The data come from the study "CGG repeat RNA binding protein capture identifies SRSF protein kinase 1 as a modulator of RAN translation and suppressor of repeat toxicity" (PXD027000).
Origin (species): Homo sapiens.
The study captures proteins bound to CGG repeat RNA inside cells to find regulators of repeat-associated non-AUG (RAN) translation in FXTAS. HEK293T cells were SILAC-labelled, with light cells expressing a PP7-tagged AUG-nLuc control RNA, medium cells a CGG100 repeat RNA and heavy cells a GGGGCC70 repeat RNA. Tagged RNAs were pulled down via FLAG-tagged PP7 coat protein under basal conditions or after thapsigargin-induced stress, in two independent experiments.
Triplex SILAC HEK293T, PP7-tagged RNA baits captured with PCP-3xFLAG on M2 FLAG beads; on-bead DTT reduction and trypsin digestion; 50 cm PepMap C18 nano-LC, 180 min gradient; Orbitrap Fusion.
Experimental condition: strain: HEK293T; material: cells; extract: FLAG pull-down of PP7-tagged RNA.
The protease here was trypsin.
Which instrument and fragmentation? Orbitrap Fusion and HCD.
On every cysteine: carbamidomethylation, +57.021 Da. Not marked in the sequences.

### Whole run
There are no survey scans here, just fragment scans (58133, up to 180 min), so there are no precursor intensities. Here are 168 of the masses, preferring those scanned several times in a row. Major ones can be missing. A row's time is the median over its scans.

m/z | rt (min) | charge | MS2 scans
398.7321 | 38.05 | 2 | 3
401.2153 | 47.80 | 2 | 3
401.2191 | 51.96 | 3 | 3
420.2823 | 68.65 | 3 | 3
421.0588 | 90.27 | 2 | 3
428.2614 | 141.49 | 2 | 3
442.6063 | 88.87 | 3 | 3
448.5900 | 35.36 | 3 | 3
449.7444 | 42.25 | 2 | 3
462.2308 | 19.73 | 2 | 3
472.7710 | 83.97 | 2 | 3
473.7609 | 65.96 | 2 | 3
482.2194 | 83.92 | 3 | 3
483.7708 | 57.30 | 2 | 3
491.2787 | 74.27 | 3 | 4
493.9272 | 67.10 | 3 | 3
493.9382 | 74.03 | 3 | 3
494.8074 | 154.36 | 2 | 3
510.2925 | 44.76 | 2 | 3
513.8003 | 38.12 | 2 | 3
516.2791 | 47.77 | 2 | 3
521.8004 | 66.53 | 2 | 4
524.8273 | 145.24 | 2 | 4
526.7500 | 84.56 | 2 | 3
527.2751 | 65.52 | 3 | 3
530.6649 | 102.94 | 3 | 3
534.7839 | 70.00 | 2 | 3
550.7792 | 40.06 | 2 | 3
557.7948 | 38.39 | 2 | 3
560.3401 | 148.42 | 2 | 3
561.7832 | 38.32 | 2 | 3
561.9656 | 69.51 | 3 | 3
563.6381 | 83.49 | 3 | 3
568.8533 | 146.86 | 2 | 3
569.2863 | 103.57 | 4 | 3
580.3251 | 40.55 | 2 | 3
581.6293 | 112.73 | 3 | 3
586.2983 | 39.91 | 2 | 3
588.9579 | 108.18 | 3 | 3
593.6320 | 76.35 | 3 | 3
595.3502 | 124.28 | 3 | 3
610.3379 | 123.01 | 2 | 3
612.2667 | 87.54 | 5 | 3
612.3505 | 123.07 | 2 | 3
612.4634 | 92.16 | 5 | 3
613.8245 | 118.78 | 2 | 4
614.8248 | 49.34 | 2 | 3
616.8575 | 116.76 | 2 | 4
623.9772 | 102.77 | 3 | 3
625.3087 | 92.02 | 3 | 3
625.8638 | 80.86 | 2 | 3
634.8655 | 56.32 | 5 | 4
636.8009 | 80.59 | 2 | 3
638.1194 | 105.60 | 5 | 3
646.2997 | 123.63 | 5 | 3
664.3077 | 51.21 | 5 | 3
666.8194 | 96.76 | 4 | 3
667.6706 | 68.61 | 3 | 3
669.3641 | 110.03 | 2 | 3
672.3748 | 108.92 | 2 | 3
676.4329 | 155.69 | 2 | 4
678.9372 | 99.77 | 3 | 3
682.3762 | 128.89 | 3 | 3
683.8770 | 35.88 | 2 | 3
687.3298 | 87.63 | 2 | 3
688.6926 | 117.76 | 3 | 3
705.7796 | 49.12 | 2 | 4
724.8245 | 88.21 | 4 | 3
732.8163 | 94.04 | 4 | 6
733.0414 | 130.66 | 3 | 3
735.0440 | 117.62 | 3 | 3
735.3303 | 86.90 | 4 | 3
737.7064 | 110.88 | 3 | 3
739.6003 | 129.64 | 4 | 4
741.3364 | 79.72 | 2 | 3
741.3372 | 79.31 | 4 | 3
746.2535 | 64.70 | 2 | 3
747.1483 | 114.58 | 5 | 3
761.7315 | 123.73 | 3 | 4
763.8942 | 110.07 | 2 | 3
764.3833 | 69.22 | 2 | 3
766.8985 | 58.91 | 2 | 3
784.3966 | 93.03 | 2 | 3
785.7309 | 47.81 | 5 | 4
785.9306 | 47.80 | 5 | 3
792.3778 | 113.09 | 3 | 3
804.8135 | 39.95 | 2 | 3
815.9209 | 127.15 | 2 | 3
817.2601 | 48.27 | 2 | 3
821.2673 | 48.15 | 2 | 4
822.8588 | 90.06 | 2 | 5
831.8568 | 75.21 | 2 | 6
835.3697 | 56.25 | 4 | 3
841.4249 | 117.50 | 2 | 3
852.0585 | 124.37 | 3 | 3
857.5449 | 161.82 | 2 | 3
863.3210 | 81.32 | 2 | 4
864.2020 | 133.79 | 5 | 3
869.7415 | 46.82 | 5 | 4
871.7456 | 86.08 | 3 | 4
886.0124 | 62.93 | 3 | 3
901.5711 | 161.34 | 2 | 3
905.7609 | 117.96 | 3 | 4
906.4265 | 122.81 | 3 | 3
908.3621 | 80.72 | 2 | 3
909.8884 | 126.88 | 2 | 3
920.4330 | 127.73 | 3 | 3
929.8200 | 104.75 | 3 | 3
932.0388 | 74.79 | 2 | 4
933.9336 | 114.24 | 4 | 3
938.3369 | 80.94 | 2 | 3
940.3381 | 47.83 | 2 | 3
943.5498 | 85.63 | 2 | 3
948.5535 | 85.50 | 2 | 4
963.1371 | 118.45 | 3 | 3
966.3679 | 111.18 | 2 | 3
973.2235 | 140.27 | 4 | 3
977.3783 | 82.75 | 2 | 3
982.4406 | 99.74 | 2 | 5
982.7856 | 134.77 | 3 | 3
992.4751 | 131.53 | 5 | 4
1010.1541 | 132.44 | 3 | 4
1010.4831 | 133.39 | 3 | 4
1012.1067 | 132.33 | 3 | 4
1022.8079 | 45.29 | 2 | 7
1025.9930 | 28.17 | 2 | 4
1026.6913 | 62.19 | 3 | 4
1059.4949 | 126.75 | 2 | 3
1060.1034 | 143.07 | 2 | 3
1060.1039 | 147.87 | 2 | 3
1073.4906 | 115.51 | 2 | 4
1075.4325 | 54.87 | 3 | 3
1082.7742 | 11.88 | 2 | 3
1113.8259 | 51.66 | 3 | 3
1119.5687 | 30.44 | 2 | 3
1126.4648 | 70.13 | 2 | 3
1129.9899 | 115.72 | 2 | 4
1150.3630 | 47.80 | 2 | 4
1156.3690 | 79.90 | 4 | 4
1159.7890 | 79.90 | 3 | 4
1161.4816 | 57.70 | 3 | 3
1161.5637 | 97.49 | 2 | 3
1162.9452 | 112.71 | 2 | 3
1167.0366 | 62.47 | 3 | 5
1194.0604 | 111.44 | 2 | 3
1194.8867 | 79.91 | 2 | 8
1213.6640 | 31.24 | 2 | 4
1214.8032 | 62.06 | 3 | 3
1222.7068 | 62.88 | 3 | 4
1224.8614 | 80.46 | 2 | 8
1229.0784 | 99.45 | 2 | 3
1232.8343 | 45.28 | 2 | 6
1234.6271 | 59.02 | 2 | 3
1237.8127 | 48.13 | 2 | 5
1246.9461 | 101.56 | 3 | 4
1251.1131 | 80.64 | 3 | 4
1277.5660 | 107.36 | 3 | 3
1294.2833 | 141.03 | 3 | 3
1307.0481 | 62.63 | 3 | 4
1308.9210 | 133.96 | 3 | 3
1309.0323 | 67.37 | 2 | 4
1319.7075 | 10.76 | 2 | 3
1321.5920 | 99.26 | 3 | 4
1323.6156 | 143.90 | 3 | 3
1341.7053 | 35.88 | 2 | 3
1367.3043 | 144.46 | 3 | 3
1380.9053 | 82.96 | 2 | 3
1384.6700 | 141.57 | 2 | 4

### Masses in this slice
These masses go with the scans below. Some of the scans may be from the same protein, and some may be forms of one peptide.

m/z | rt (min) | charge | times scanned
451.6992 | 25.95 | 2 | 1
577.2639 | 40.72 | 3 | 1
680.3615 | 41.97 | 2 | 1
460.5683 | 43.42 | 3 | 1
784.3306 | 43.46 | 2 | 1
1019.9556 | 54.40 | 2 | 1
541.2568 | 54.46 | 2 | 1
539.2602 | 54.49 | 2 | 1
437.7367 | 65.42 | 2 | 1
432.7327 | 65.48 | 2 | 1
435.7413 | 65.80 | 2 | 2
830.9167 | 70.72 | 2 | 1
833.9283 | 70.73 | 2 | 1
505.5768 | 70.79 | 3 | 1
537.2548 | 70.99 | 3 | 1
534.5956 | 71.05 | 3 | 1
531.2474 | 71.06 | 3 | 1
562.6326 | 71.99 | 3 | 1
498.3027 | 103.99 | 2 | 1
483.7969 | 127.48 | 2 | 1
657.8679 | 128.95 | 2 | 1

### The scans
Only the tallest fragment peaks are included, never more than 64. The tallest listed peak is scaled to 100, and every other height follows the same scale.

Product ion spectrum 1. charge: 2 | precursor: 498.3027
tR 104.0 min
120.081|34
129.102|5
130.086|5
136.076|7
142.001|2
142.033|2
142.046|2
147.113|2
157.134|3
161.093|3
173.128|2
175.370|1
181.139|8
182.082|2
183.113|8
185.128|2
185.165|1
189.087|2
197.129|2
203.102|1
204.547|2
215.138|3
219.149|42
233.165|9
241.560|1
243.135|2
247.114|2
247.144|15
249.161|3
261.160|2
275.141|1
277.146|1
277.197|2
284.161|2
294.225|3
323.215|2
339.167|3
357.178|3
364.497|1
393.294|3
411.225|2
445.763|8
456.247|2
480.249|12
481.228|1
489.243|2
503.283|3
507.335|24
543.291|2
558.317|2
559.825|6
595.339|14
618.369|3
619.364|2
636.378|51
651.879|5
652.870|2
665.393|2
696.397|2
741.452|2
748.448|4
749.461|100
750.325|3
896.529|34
Putative peptide: VFLENVIR(+6)
Conf.: 99%
Lower-ranked matches: none close
Protein: Histone H4 (H4C1, P62805)
Marked peaks:
120.081,imm. F
181.139,y1
215.138,LE-CO internal
219.149,a2
233.165,FL-CO internal
243.135,LE internal
247.144,b2
261.160,FL internal
277.197,y2-NH3
294.225,y2
339.167,LEN-H2O internal
357.178,LEN internal
393.294,y3
456.247,LENV internal
507.335,y4
618.369,y5-H2O
636.378,y5
749.461,y6
896.529,y7

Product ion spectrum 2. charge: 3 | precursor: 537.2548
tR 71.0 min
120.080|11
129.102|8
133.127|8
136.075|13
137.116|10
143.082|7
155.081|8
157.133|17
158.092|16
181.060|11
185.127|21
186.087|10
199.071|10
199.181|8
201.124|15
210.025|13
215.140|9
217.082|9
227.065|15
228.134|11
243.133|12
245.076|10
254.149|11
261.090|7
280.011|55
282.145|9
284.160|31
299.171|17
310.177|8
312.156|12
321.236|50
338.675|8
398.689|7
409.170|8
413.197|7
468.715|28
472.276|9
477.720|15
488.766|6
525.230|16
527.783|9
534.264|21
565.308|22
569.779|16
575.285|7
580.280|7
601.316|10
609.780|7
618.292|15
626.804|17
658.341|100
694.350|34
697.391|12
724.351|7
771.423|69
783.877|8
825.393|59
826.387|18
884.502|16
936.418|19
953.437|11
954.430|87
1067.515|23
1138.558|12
Putative peptide: EDINAIEMEEDK(+8)R(+10)
Conf.: 99%
Lower-ranked matches: none close
Protein: RNA-binding protein 25 (RBM25, P49756)
Marked peaks:
158.092,NA-CO internal
185.127,y1
186.087,NA internal
215.140,IE-CO internal
217.082,a2
227.065,b2-H2O
228.134,IN internal
243.133,IE internal
245.076,b2
261.090,EM internal
299.171,INA internal
321.236,y2
338.675,y5-H2O++
413.197,y6++
468.715,y7-H2O++
477.720,y7++
525.230,b5-H2O
534.264,y8++
565.308,y4
569.779,y9++
618.292,y10-NH3++
626.804,y10++
694.350,y5
825.393,y6
936.418,y7-H2O
954.430,y7
1067.515,y8
1138.558,y9

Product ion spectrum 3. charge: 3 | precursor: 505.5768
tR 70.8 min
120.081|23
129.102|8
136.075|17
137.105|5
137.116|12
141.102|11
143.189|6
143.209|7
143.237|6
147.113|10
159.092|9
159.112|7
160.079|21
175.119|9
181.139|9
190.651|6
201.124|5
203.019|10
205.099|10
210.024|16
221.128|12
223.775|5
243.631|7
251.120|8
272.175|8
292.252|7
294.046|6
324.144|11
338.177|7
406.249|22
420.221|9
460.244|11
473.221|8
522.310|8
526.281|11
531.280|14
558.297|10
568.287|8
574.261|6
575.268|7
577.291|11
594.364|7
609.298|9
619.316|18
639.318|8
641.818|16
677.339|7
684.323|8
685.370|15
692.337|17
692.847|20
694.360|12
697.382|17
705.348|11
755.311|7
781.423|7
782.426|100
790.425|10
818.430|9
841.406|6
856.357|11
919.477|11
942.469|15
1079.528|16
Putative peptide: MTFSEHPYNNLR(+6)
Conf.: 99%
Lower-ranked matches: none close
Protein: Cyclin-dependent kinase 11A (CDK11A, Q9UQ88) (or a close relative)
Marked peaks:
120.081,imm. F
136.075,imm. Y
181.139,y1
205.099,a2
460.244,y7++
522.310,y4
568.287,y9++
641.818,y10++
685.370,y5
692.337,y11++
782.426,y6
919.477,y7

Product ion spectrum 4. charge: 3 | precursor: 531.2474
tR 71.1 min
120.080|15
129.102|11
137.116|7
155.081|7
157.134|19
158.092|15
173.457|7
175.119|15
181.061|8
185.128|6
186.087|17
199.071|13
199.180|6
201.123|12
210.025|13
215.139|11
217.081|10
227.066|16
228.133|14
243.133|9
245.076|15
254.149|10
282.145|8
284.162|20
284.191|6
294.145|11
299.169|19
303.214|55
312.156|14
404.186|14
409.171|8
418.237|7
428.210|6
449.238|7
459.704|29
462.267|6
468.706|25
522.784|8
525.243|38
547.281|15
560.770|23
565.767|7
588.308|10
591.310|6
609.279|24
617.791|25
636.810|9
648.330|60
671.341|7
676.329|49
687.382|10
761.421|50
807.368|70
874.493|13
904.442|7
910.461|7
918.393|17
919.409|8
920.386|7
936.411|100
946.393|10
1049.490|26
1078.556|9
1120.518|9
Relative to scan 2, this peptide measures about 18.02 Da lighter. The peaks in common include scan 2's b2. Moved by the same mass, divided by the ion's charge: that scan's y2 to 303.214, y4 to 547.281, y5 to 676.329, y6 to 807.368, y6++ to 404.186.
Putative peptide: EDINAIEMEEDKR
Conf.: 99%
Lower-ranked matches: none close
Protein: RNA-binding protein 25 (RBM25, P49756)
Marked peaks:
157.134,AI-CO internal
158.092,y1-NH3
175.119,y1
185.128,AI internal
186.087,NA internal
215.139,IE-CO internal
217.081,a2
227.066,b2-H2O
228.133,IN internal
243.133,IE internal
245.076,b2
299.169,INA internal
303.214,y2
404.186,y6++
418.237,y3
428.210,NAIE internal
459.704,y7-H2O++
468.706,y7++
525.243,y8++
547.281,y4
560.770,y9++
609.279,y10-NH3++
617.791,y10++
676.329,y5
807.368,y6
918.393,y7-H2O
936.411,y7
1049.490,y8
1120.518,y9

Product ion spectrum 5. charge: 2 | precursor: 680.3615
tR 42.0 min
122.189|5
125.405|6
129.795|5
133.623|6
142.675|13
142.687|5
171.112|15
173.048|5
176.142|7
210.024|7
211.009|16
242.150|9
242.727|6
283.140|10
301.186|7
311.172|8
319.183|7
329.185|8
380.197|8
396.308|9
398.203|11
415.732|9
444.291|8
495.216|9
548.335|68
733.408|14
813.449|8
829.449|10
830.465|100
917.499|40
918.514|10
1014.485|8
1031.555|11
Putative peptide: LGASNSPGQPNSVK(+4)
Conf.: 99%
Lower-ranked matches: none close
Protein: RNA-binding protein 25 (RBM25, P49756)
Marked peaks:
171.112,b2
242.150,b3
283.140,PGQ internal
301.186,a4
311.172,b4-H2O
329.185,b4
398.203,PNSV internal
415.732,y8++
548.335,y5
733.408,y7
813.449,y8-NH3
830.465,y8
917.499,y9
1031.555,y10

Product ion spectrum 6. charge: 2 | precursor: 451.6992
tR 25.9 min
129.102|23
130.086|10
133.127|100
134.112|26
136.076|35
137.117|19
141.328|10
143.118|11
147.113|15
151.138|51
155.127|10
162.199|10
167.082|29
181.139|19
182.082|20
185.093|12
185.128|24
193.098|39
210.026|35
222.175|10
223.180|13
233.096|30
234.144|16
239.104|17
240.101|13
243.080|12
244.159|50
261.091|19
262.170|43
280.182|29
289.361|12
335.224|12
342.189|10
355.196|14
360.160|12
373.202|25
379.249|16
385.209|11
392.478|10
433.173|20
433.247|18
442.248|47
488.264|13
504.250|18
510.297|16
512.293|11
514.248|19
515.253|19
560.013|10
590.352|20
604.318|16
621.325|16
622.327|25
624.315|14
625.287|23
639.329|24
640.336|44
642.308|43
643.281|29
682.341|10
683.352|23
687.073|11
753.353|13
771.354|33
Putative peptide: MEQEAER(+10)
Conf.: 99%
Lower-ranked matches: none close
Protein: RNA-binding protein 25 (RBM25, P49756)
Marked peaks:
185.128,y1
233.096,a2
243.080,b2-H2O
261.091,b2
385.209,y3
514.248,y4
625.287,y5-NH3
642.308,y5
753.353,y6-H2O
771.354,y6

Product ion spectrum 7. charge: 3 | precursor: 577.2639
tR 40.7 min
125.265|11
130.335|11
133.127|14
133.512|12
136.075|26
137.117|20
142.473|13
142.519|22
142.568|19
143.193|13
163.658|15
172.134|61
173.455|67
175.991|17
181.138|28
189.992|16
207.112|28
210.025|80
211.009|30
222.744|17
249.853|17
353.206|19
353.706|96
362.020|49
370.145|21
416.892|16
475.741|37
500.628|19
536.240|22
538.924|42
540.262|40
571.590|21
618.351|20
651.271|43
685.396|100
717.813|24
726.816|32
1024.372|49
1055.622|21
Putative peptide: DR(+6)EEDEEDAYER(+6)R(+6)
Conf.: 99%
Lower-ranked matches: none close
Protein: RNA-binding protein 25 (RBM25, P49756)
Marked peaks:
136.075,imm. Y
172.134,y2++
181.138,y1
353.706,y5++
475.741,y7++
536.240,b4
538.924,y12+++
540.262,y8++
571.590,prec-NH3+++
651.271,b5
717.813,y11-H2O++
726.816,y11++
1024.372,b8

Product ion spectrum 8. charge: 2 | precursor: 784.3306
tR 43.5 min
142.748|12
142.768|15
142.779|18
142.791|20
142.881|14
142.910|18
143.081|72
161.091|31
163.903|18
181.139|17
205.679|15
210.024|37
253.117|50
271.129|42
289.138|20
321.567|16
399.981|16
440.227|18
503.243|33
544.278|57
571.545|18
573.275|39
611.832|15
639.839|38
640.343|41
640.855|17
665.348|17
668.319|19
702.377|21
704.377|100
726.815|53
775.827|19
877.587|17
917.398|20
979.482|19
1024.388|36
Putative peptide: DR(+6)EEDEEDAYER(+6)
Conf.: 45%
Lower-ranked matches: none close
Protein: RNA-binding protein 25 (RBM25, P49756), if the peptide is right
Marked peaks:
181.139,y1
544.278,y4
726.815,y11++
775.827,prec-NH3++
917.398,y7
1024.388,b8

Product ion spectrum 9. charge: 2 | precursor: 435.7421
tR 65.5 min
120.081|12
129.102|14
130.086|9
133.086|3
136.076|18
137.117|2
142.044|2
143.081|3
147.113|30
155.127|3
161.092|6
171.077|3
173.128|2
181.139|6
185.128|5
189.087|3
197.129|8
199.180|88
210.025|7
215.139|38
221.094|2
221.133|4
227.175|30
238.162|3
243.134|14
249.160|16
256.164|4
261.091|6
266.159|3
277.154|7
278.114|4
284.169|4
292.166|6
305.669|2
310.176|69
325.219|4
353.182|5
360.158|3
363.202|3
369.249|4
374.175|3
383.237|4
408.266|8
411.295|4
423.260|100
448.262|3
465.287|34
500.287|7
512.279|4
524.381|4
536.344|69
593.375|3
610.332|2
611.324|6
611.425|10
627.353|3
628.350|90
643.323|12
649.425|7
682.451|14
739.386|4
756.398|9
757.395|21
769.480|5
Putative peptide: LEYGGLGR(+6)
Conf.: 99%
Lower-ranked matches: none close
Protein: Carboxymethylenebutenolidase homolog (CMBL, Q96DG6)
Marked peaks:
136.076,imm. Y
181.139,y1
215.139,a2
221.133,y2-NH3
238.162,y2
243.134,b2
278.114,YGG internal
408.266,y4
448.262,y5-NH3
465.287,y5
611.324,y6-NH3
628.350,y6
739.386,y7-H2O
757.395,y7

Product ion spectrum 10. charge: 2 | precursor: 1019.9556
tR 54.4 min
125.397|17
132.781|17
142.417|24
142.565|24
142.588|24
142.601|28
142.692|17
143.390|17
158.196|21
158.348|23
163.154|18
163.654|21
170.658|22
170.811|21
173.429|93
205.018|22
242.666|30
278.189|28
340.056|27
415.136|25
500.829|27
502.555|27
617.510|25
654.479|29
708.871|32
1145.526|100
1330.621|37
Putative peptide: EYSSELNAPSQESDSHPR(+6)
Conf.: 60%
Lower-ranked matches: none close
Protein: RNA-binding protein 25 (RBM25, P49756), if the peptide is right
Marked peaks:
278.189,y2
1145.526,y10
1330.621,y12

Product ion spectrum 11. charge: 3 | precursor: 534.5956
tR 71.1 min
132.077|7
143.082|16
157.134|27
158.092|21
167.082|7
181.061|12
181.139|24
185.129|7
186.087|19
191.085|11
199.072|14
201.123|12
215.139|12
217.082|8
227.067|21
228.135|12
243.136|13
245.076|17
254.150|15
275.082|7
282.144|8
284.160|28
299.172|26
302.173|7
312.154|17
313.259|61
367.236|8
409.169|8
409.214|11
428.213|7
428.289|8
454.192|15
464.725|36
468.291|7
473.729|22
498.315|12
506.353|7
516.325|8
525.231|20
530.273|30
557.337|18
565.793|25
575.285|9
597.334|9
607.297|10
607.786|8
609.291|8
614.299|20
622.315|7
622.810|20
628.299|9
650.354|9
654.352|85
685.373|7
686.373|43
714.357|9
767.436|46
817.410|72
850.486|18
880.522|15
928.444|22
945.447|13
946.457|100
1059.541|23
Against scan 4, the neutral mass is about 10.04 Da heavier. The peaks in common include scan 4's b2. Moved by the same mass: that scan's y2 to 313.259, y3 to 428.289, y4 to 557.337, y5 to 686.373, y6 to 817.410.
Putative peptide: EDINAIEMEEDK(+4)R(+6)
Conf.: 99%
Lower-ranked matches: none close
Protein: RNA-binding protein 25 (RBM25, P49756)
Marked peaks:
157.134,y2++
158.092,NA-CO internal
181.139,y1
185.129,AI internal
186.087,NA internal
215.139,IE-CO internal
217.082,a2
227.067,b2-H2O
228.135,IN internal
243.136,IE internal
245.076,b2
299.172,INA internal
313.259,y2
409.214,y6++
428.213,NAIE internal
428.289,y3
454.192,b4-H2O
464.725,y7-H2O++
473.729,y7++
525.231,b5-H2O
530.273,y8++
557.337,y4
565.793,y9++
614.299,y10-NH3++
622.810,y10++
686.373,y5
817.410,y6
928.444,y7-H2O
946.457,y7
1059.541,y8

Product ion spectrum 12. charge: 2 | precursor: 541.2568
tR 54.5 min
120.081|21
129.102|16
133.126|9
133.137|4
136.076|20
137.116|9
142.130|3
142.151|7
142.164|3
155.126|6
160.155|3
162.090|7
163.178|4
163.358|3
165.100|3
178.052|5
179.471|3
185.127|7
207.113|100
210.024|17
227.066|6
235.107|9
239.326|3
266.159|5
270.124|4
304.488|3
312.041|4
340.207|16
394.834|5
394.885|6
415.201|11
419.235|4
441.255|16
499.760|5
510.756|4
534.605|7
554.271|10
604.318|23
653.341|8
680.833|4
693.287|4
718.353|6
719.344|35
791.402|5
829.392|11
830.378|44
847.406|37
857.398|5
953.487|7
Putative peptide: SFQDYTGQK(+8)
Conf.: 99%
Lower-ranked matches: none close
Protein: Zinc finger CCHC domain-containing protein 17 (ZCCHC17, Q9NP64)
Marked peaks:
120.081,imm. F
136.076,imm. Y
137.116,y1-H2O
155.126,y1
207.113,a2
235.107,b2
266.159,y2-NH3
340.207,y3
415.201,y7-H2O++
441.255,y4
604.318,y5
719.344,y6
829.392,y7-H2O
830.378,y7-NH3
847.406,y7

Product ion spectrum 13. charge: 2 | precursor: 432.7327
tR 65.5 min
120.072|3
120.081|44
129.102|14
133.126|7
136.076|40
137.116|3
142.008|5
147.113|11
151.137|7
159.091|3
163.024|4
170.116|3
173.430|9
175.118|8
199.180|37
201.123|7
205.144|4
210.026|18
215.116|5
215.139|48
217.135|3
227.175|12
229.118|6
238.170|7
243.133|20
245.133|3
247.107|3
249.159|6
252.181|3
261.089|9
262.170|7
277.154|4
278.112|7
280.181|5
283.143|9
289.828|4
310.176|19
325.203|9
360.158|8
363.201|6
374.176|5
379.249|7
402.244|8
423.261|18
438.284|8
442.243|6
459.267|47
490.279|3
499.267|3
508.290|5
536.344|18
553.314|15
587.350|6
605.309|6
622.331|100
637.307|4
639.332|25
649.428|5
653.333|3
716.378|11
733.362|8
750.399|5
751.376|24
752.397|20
Against scan 9, this peptide measures about 6.02 Da lighter. Recurring here: that scan's b2. Shifted by that mass: scan 9's y1 to 175.118, y4 to 402.244, y5 to 459.267, y6 to 622.331, y7 to 751.376.
Putative peptide: LEYGGLGR
Conf.: 98%
Lower-ranked matches: none close
Protein: Carboxymethylenebutenolidase homolog (CMBL, Q96DG6)
Marked peaks:
136.076,imm. Y
175.118,y1
215.116,y2-NH3
215.139,a2
243.133,b2
278.112,YGG internal
402.244,y4
442.243,y5-NH3
459.267,y5
605.309,y6-NH3
622.331,y6
733.362,y7-H2O
751.376,y7

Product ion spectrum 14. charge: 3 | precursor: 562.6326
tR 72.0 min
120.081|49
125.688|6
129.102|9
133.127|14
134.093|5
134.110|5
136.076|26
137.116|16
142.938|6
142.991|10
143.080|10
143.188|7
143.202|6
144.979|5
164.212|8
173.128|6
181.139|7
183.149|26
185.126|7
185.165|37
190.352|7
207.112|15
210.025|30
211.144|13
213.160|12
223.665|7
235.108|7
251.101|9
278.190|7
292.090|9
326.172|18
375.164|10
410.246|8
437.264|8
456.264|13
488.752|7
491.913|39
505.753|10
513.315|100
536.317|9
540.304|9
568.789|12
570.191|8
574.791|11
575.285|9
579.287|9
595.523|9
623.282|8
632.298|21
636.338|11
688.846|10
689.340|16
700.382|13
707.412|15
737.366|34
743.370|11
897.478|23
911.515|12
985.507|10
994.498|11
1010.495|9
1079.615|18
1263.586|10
Putative peptide: LVPLDYGEDDK(+4)NATK(+4)
Conf.: 90%
Lower-ranked matches: none close
Protein: RNA-binding protein 25 (RBM25, P49756)
Marked peaks:
133.127,y1-H2O
134.110,y1-NH3
136.076,imm. Y
185.165,a2
213.160,b2
326.172,PLD internal
437.264,y4
491.913,y13+++
574.791,y10++
632.298,y11++
688.846,y12++
737.366,y13++
985.507,y9
1263.586,y11

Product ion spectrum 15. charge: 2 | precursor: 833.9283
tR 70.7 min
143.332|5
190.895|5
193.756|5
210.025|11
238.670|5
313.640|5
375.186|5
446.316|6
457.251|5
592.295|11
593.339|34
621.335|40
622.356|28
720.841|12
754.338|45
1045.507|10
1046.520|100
Putative peptide: LLAEGHPDPDAELQR(+6)
Conf.: 85%
Lower-ranked matches: none close
Protein: RNA-binding protein 25 (RBM25, P49756)
Marked peaks:
592.295,y10++
593.339,a6
621.335,b6
622.356,y5
720.841,y13++
1045.507,b10
1046.520,y9

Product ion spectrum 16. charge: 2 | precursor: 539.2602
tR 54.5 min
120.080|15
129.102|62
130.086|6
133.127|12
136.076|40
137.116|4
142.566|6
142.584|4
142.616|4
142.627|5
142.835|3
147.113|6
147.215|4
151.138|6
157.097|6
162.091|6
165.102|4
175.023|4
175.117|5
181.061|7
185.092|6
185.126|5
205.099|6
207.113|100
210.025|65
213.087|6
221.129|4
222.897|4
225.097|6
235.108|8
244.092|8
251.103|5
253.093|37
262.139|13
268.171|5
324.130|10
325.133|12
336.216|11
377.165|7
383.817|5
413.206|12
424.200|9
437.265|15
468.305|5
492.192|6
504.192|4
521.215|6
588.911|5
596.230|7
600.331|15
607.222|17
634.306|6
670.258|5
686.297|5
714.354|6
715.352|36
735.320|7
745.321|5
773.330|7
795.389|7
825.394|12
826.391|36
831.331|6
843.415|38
Against scan 12, this peptide measures about 3.99 Da lighter. The peaks in common include scan 12's b2. Moved by the same mass: that scan's y1 to 151.138, y3 to 336.216, y4 to 437.265, y5 to 600.331, y6 to 715.352.
Putative peptide: SFQDYTGQK(+4)
Conf.: 99%
Lower-ranked matches: none close
Protein: Zinc finger CCHC domain-containing protein 17 (ZCCHC17, Q9NP64)
Marked peaks:
120.080,imm. F
133.127,y1-H2O
136.076,imm. Y
151.138,y1
207.113,a2
235.108,b2
244.092,QD internal
336.216,y3
413.206,y7-H2O++
437.265,y4
600.331,y5
715.352,y6
825.394,y7-H2O
826.391,y7-NH3
843.415,y7

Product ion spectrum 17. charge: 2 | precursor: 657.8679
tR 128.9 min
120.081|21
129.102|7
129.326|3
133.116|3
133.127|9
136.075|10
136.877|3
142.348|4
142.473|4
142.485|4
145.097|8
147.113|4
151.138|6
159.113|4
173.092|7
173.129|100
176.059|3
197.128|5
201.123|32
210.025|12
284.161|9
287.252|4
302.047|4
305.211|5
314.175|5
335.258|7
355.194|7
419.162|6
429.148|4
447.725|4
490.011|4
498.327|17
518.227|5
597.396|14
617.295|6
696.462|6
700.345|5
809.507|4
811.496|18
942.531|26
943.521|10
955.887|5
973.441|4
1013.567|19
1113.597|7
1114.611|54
Putative peptide: TVTAMDVVYALK(+4)
Conf.: 99%
Lower-ranked matches: none close
Protein: Histone H4 (H4C1, P62805)
Marked peaks:
133.127,y1-H2O
136.075,imm. Y
145.097,TA-CO internal
151.138,y1
173.092,TA internal
173.129,a2
201.123,b2
284.161,b3-H2O
314.175,DVV internal
335.258,y3
355.194,b4-H2O
419.162,TAMD internal
498.327,y4
597.396,y5
696.462,y6
700.345,b7-H2O
811.496,y7
942.531,y8
1013.567,y9
1114.611,y10

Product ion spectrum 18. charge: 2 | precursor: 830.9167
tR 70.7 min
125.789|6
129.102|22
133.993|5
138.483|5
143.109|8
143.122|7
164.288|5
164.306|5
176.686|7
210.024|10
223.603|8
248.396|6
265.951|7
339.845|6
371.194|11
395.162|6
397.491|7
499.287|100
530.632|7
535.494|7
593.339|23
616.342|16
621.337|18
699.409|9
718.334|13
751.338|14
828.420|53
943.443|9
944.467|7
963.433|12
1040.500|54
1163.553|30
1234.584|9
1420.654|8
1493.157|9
Relative to scan 15, the neutral mass is about 6.02 Da lighter. Shared peaks include that scan's b6. Moved by the same mass: scan 15's y5 to 616.342, y9 to 1040.500.
Putative peptide: LLAEGHPDPDAELQR
Conf.: 90%
Lower-ranked matches: none close
Protein: RNA-binding protein 25 (RBM25, P49756)
Marked peaks:
371.194,ELQ internal
593.339,a6
616.342,y5
621.337,b6
828.420,y7
943.443,y8
1040.500,y9
1234.584,y11

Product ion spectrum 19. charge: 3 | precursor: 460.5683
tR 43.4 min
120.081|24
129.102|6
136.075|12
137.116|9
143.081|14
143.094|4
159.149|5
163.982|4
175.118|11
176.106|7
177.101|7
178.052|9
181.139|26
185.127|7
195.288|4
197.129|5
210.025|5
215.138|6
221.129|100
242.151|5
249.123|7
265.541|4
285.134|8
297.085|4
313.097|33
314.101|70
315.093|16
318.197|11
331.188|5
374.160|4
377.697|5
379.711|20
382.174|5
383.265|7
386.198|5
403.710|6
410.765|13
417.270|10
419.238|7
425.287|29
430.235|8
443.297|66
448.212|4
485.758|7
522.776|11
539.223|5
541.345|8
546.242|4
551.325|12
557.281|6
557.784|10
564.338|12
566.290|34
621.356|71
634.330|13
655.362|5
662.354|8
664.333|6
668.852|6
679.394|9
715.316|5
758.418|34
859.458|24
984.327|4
Putative peptide: TFSGQTHGFVHR(+6)
Conf.: 99%
Lower-ranked matches: none close
Protein: Carboxymethylenebutenolidase homolog (CMBL, Q96DG6)
Marked peaks:
120.081,imm. F
181.139,y1
221.129,a2
249.123,b2
318.197,y2
379.711,y6++
417.270,y3
430.235,y7++
522.776,y9++
557.281,y10-H2O++
557.784,y10-NH3++
564.338,y4
566.290,y10++
621.356,y5
758.418,y6
859.458,y7

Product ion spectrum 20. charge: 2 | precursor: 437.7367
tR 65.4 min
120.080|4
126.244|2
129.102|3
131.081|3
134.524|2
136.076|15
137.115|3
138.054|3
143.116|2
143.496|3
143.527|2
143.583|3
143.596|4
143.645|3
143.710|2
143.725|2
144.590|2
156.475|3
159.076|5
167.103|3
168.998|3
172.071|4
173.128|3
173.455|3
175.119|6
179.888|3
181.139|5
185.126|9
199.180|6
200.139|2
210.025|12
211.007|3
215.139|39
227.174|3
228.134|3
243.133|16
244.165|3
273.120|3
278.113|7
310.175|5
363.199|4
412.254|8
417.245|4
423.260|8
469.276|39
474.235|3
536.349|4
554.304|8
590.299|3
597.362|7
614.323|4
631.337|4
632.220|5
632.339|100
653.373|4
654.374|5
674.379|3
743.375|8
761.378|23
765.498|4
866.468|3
Against scan 13, this peptide measures about 10.01 Da heavier. Shared peaks include that scan's b2. Shifted by that mass: scan 13's y1 to 185.126, y4 to 412.254, y5 to 469.276, y6 to 632.339, y7 to 761.378.
Putative peptide: LEYGGLGR(+10)
Conf.: 99%
Lower-ranked matches: none close
Protein: Carboxymethylenebutenolidase homolog (CMBL, Q96DG6)
Marked peaks:
136.076,imm. Y
185.126,y1
215.139,a2
228.134,GGL internal
243.133,b2
278.113,YGG internal
412.254,y4
469.276,y5
632.339,y6
743.375,y7-H2O
761.378,y7

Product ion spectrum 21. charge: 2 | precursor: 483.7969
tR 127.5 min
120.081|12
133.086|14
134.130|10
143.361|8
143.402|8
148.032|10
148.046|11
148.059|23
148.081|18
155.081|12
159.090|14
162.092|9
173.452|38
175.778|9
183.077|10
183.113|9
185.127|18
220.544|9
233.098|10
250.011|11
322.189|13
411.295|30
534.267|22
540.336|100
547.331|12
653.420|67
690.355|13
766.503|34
Putative peptide: unassigned

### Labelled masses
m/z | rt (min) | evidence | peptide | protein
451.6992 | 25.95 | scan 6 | MEQEAER(+10) | RBM25
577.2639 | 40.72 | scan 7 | DR(+6)EEDEEDAYER(+6)R(+6) | RBM25
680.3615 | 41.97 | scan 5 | LGASNSPGQPNSVK(+4) | RBM25
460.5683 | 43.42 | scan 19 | TFSGQTHGFVHR(+6) | CMBL
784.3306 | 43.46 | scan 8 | DR(+6)EEDEEDAYER(+6) (only a guess) | RBM25, if the peptide is right
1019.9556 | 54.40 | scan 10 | EYSSELNAPSQESDSHPR(+6) (uncertain) | RBM25, if the peptide is right
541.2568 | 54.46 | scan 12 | SFQDYTGQK(+8) | ZCCHC17
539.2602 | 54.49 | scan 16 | SFQDYTGQK(+4) | ZCCHC17
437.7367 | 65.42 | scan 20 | LEYGGLGR(+10) | CMBL
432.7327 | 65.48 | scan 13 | LEYGGLGR | CMBL
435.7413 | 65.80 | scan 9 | LEYGGLGR(+6) | CMBL
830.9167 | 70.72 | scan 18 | LLAEGHPDPDAELQR | RBM25
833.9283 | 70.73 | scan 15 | LLAEGHPDPDAELQR(+6) | RBM25
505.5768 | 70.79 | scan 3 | MTFSEHPYNNLR(+6) | CDK11A (or a close relative)
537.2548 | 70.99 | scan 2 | EDINAIEMEEDK(+8)R(+10) | RBM25
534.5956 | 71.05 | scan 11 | EDINAIEMEEDK(+4)R(+6) | RBM25
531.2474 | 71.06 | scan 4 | EDINAIEMEEDKR | RBM25
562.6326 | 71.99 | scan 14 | LVPLDYGEDDK(+4)NATK(+4) | RBM25
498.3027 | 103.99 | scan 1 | VFLENVIR(+6) | H4C1
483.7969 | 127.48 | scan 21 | unknown | -
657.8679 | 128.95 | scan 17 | TVTAMDVVYALK(+4) | H4C1

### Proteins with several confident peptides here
- Scans 1 and 17: 2 peptides of Histone H4 (H4C1, P62805). These scans cover residues 61-68 and 81-92 of its 103 residues.
- Scans 2, 4, 5, 6, 7, 11, 14, 15 and 18: 6 peptides of RNA-binding protein 25 (RBM25, P49756). These scans cover residues 262-274, 432-444, 550-571, 672-685 and 712-726 of its 843 residues. Scans 8 and 10 may belong here too.
- Scans 9, 13, 19 and 20: 2 peptides of Carboxymethylenebutenolidase homolog (CMBL, Q96DG6). These scans cover residues 16-23 and 206-217 of its 245 residues.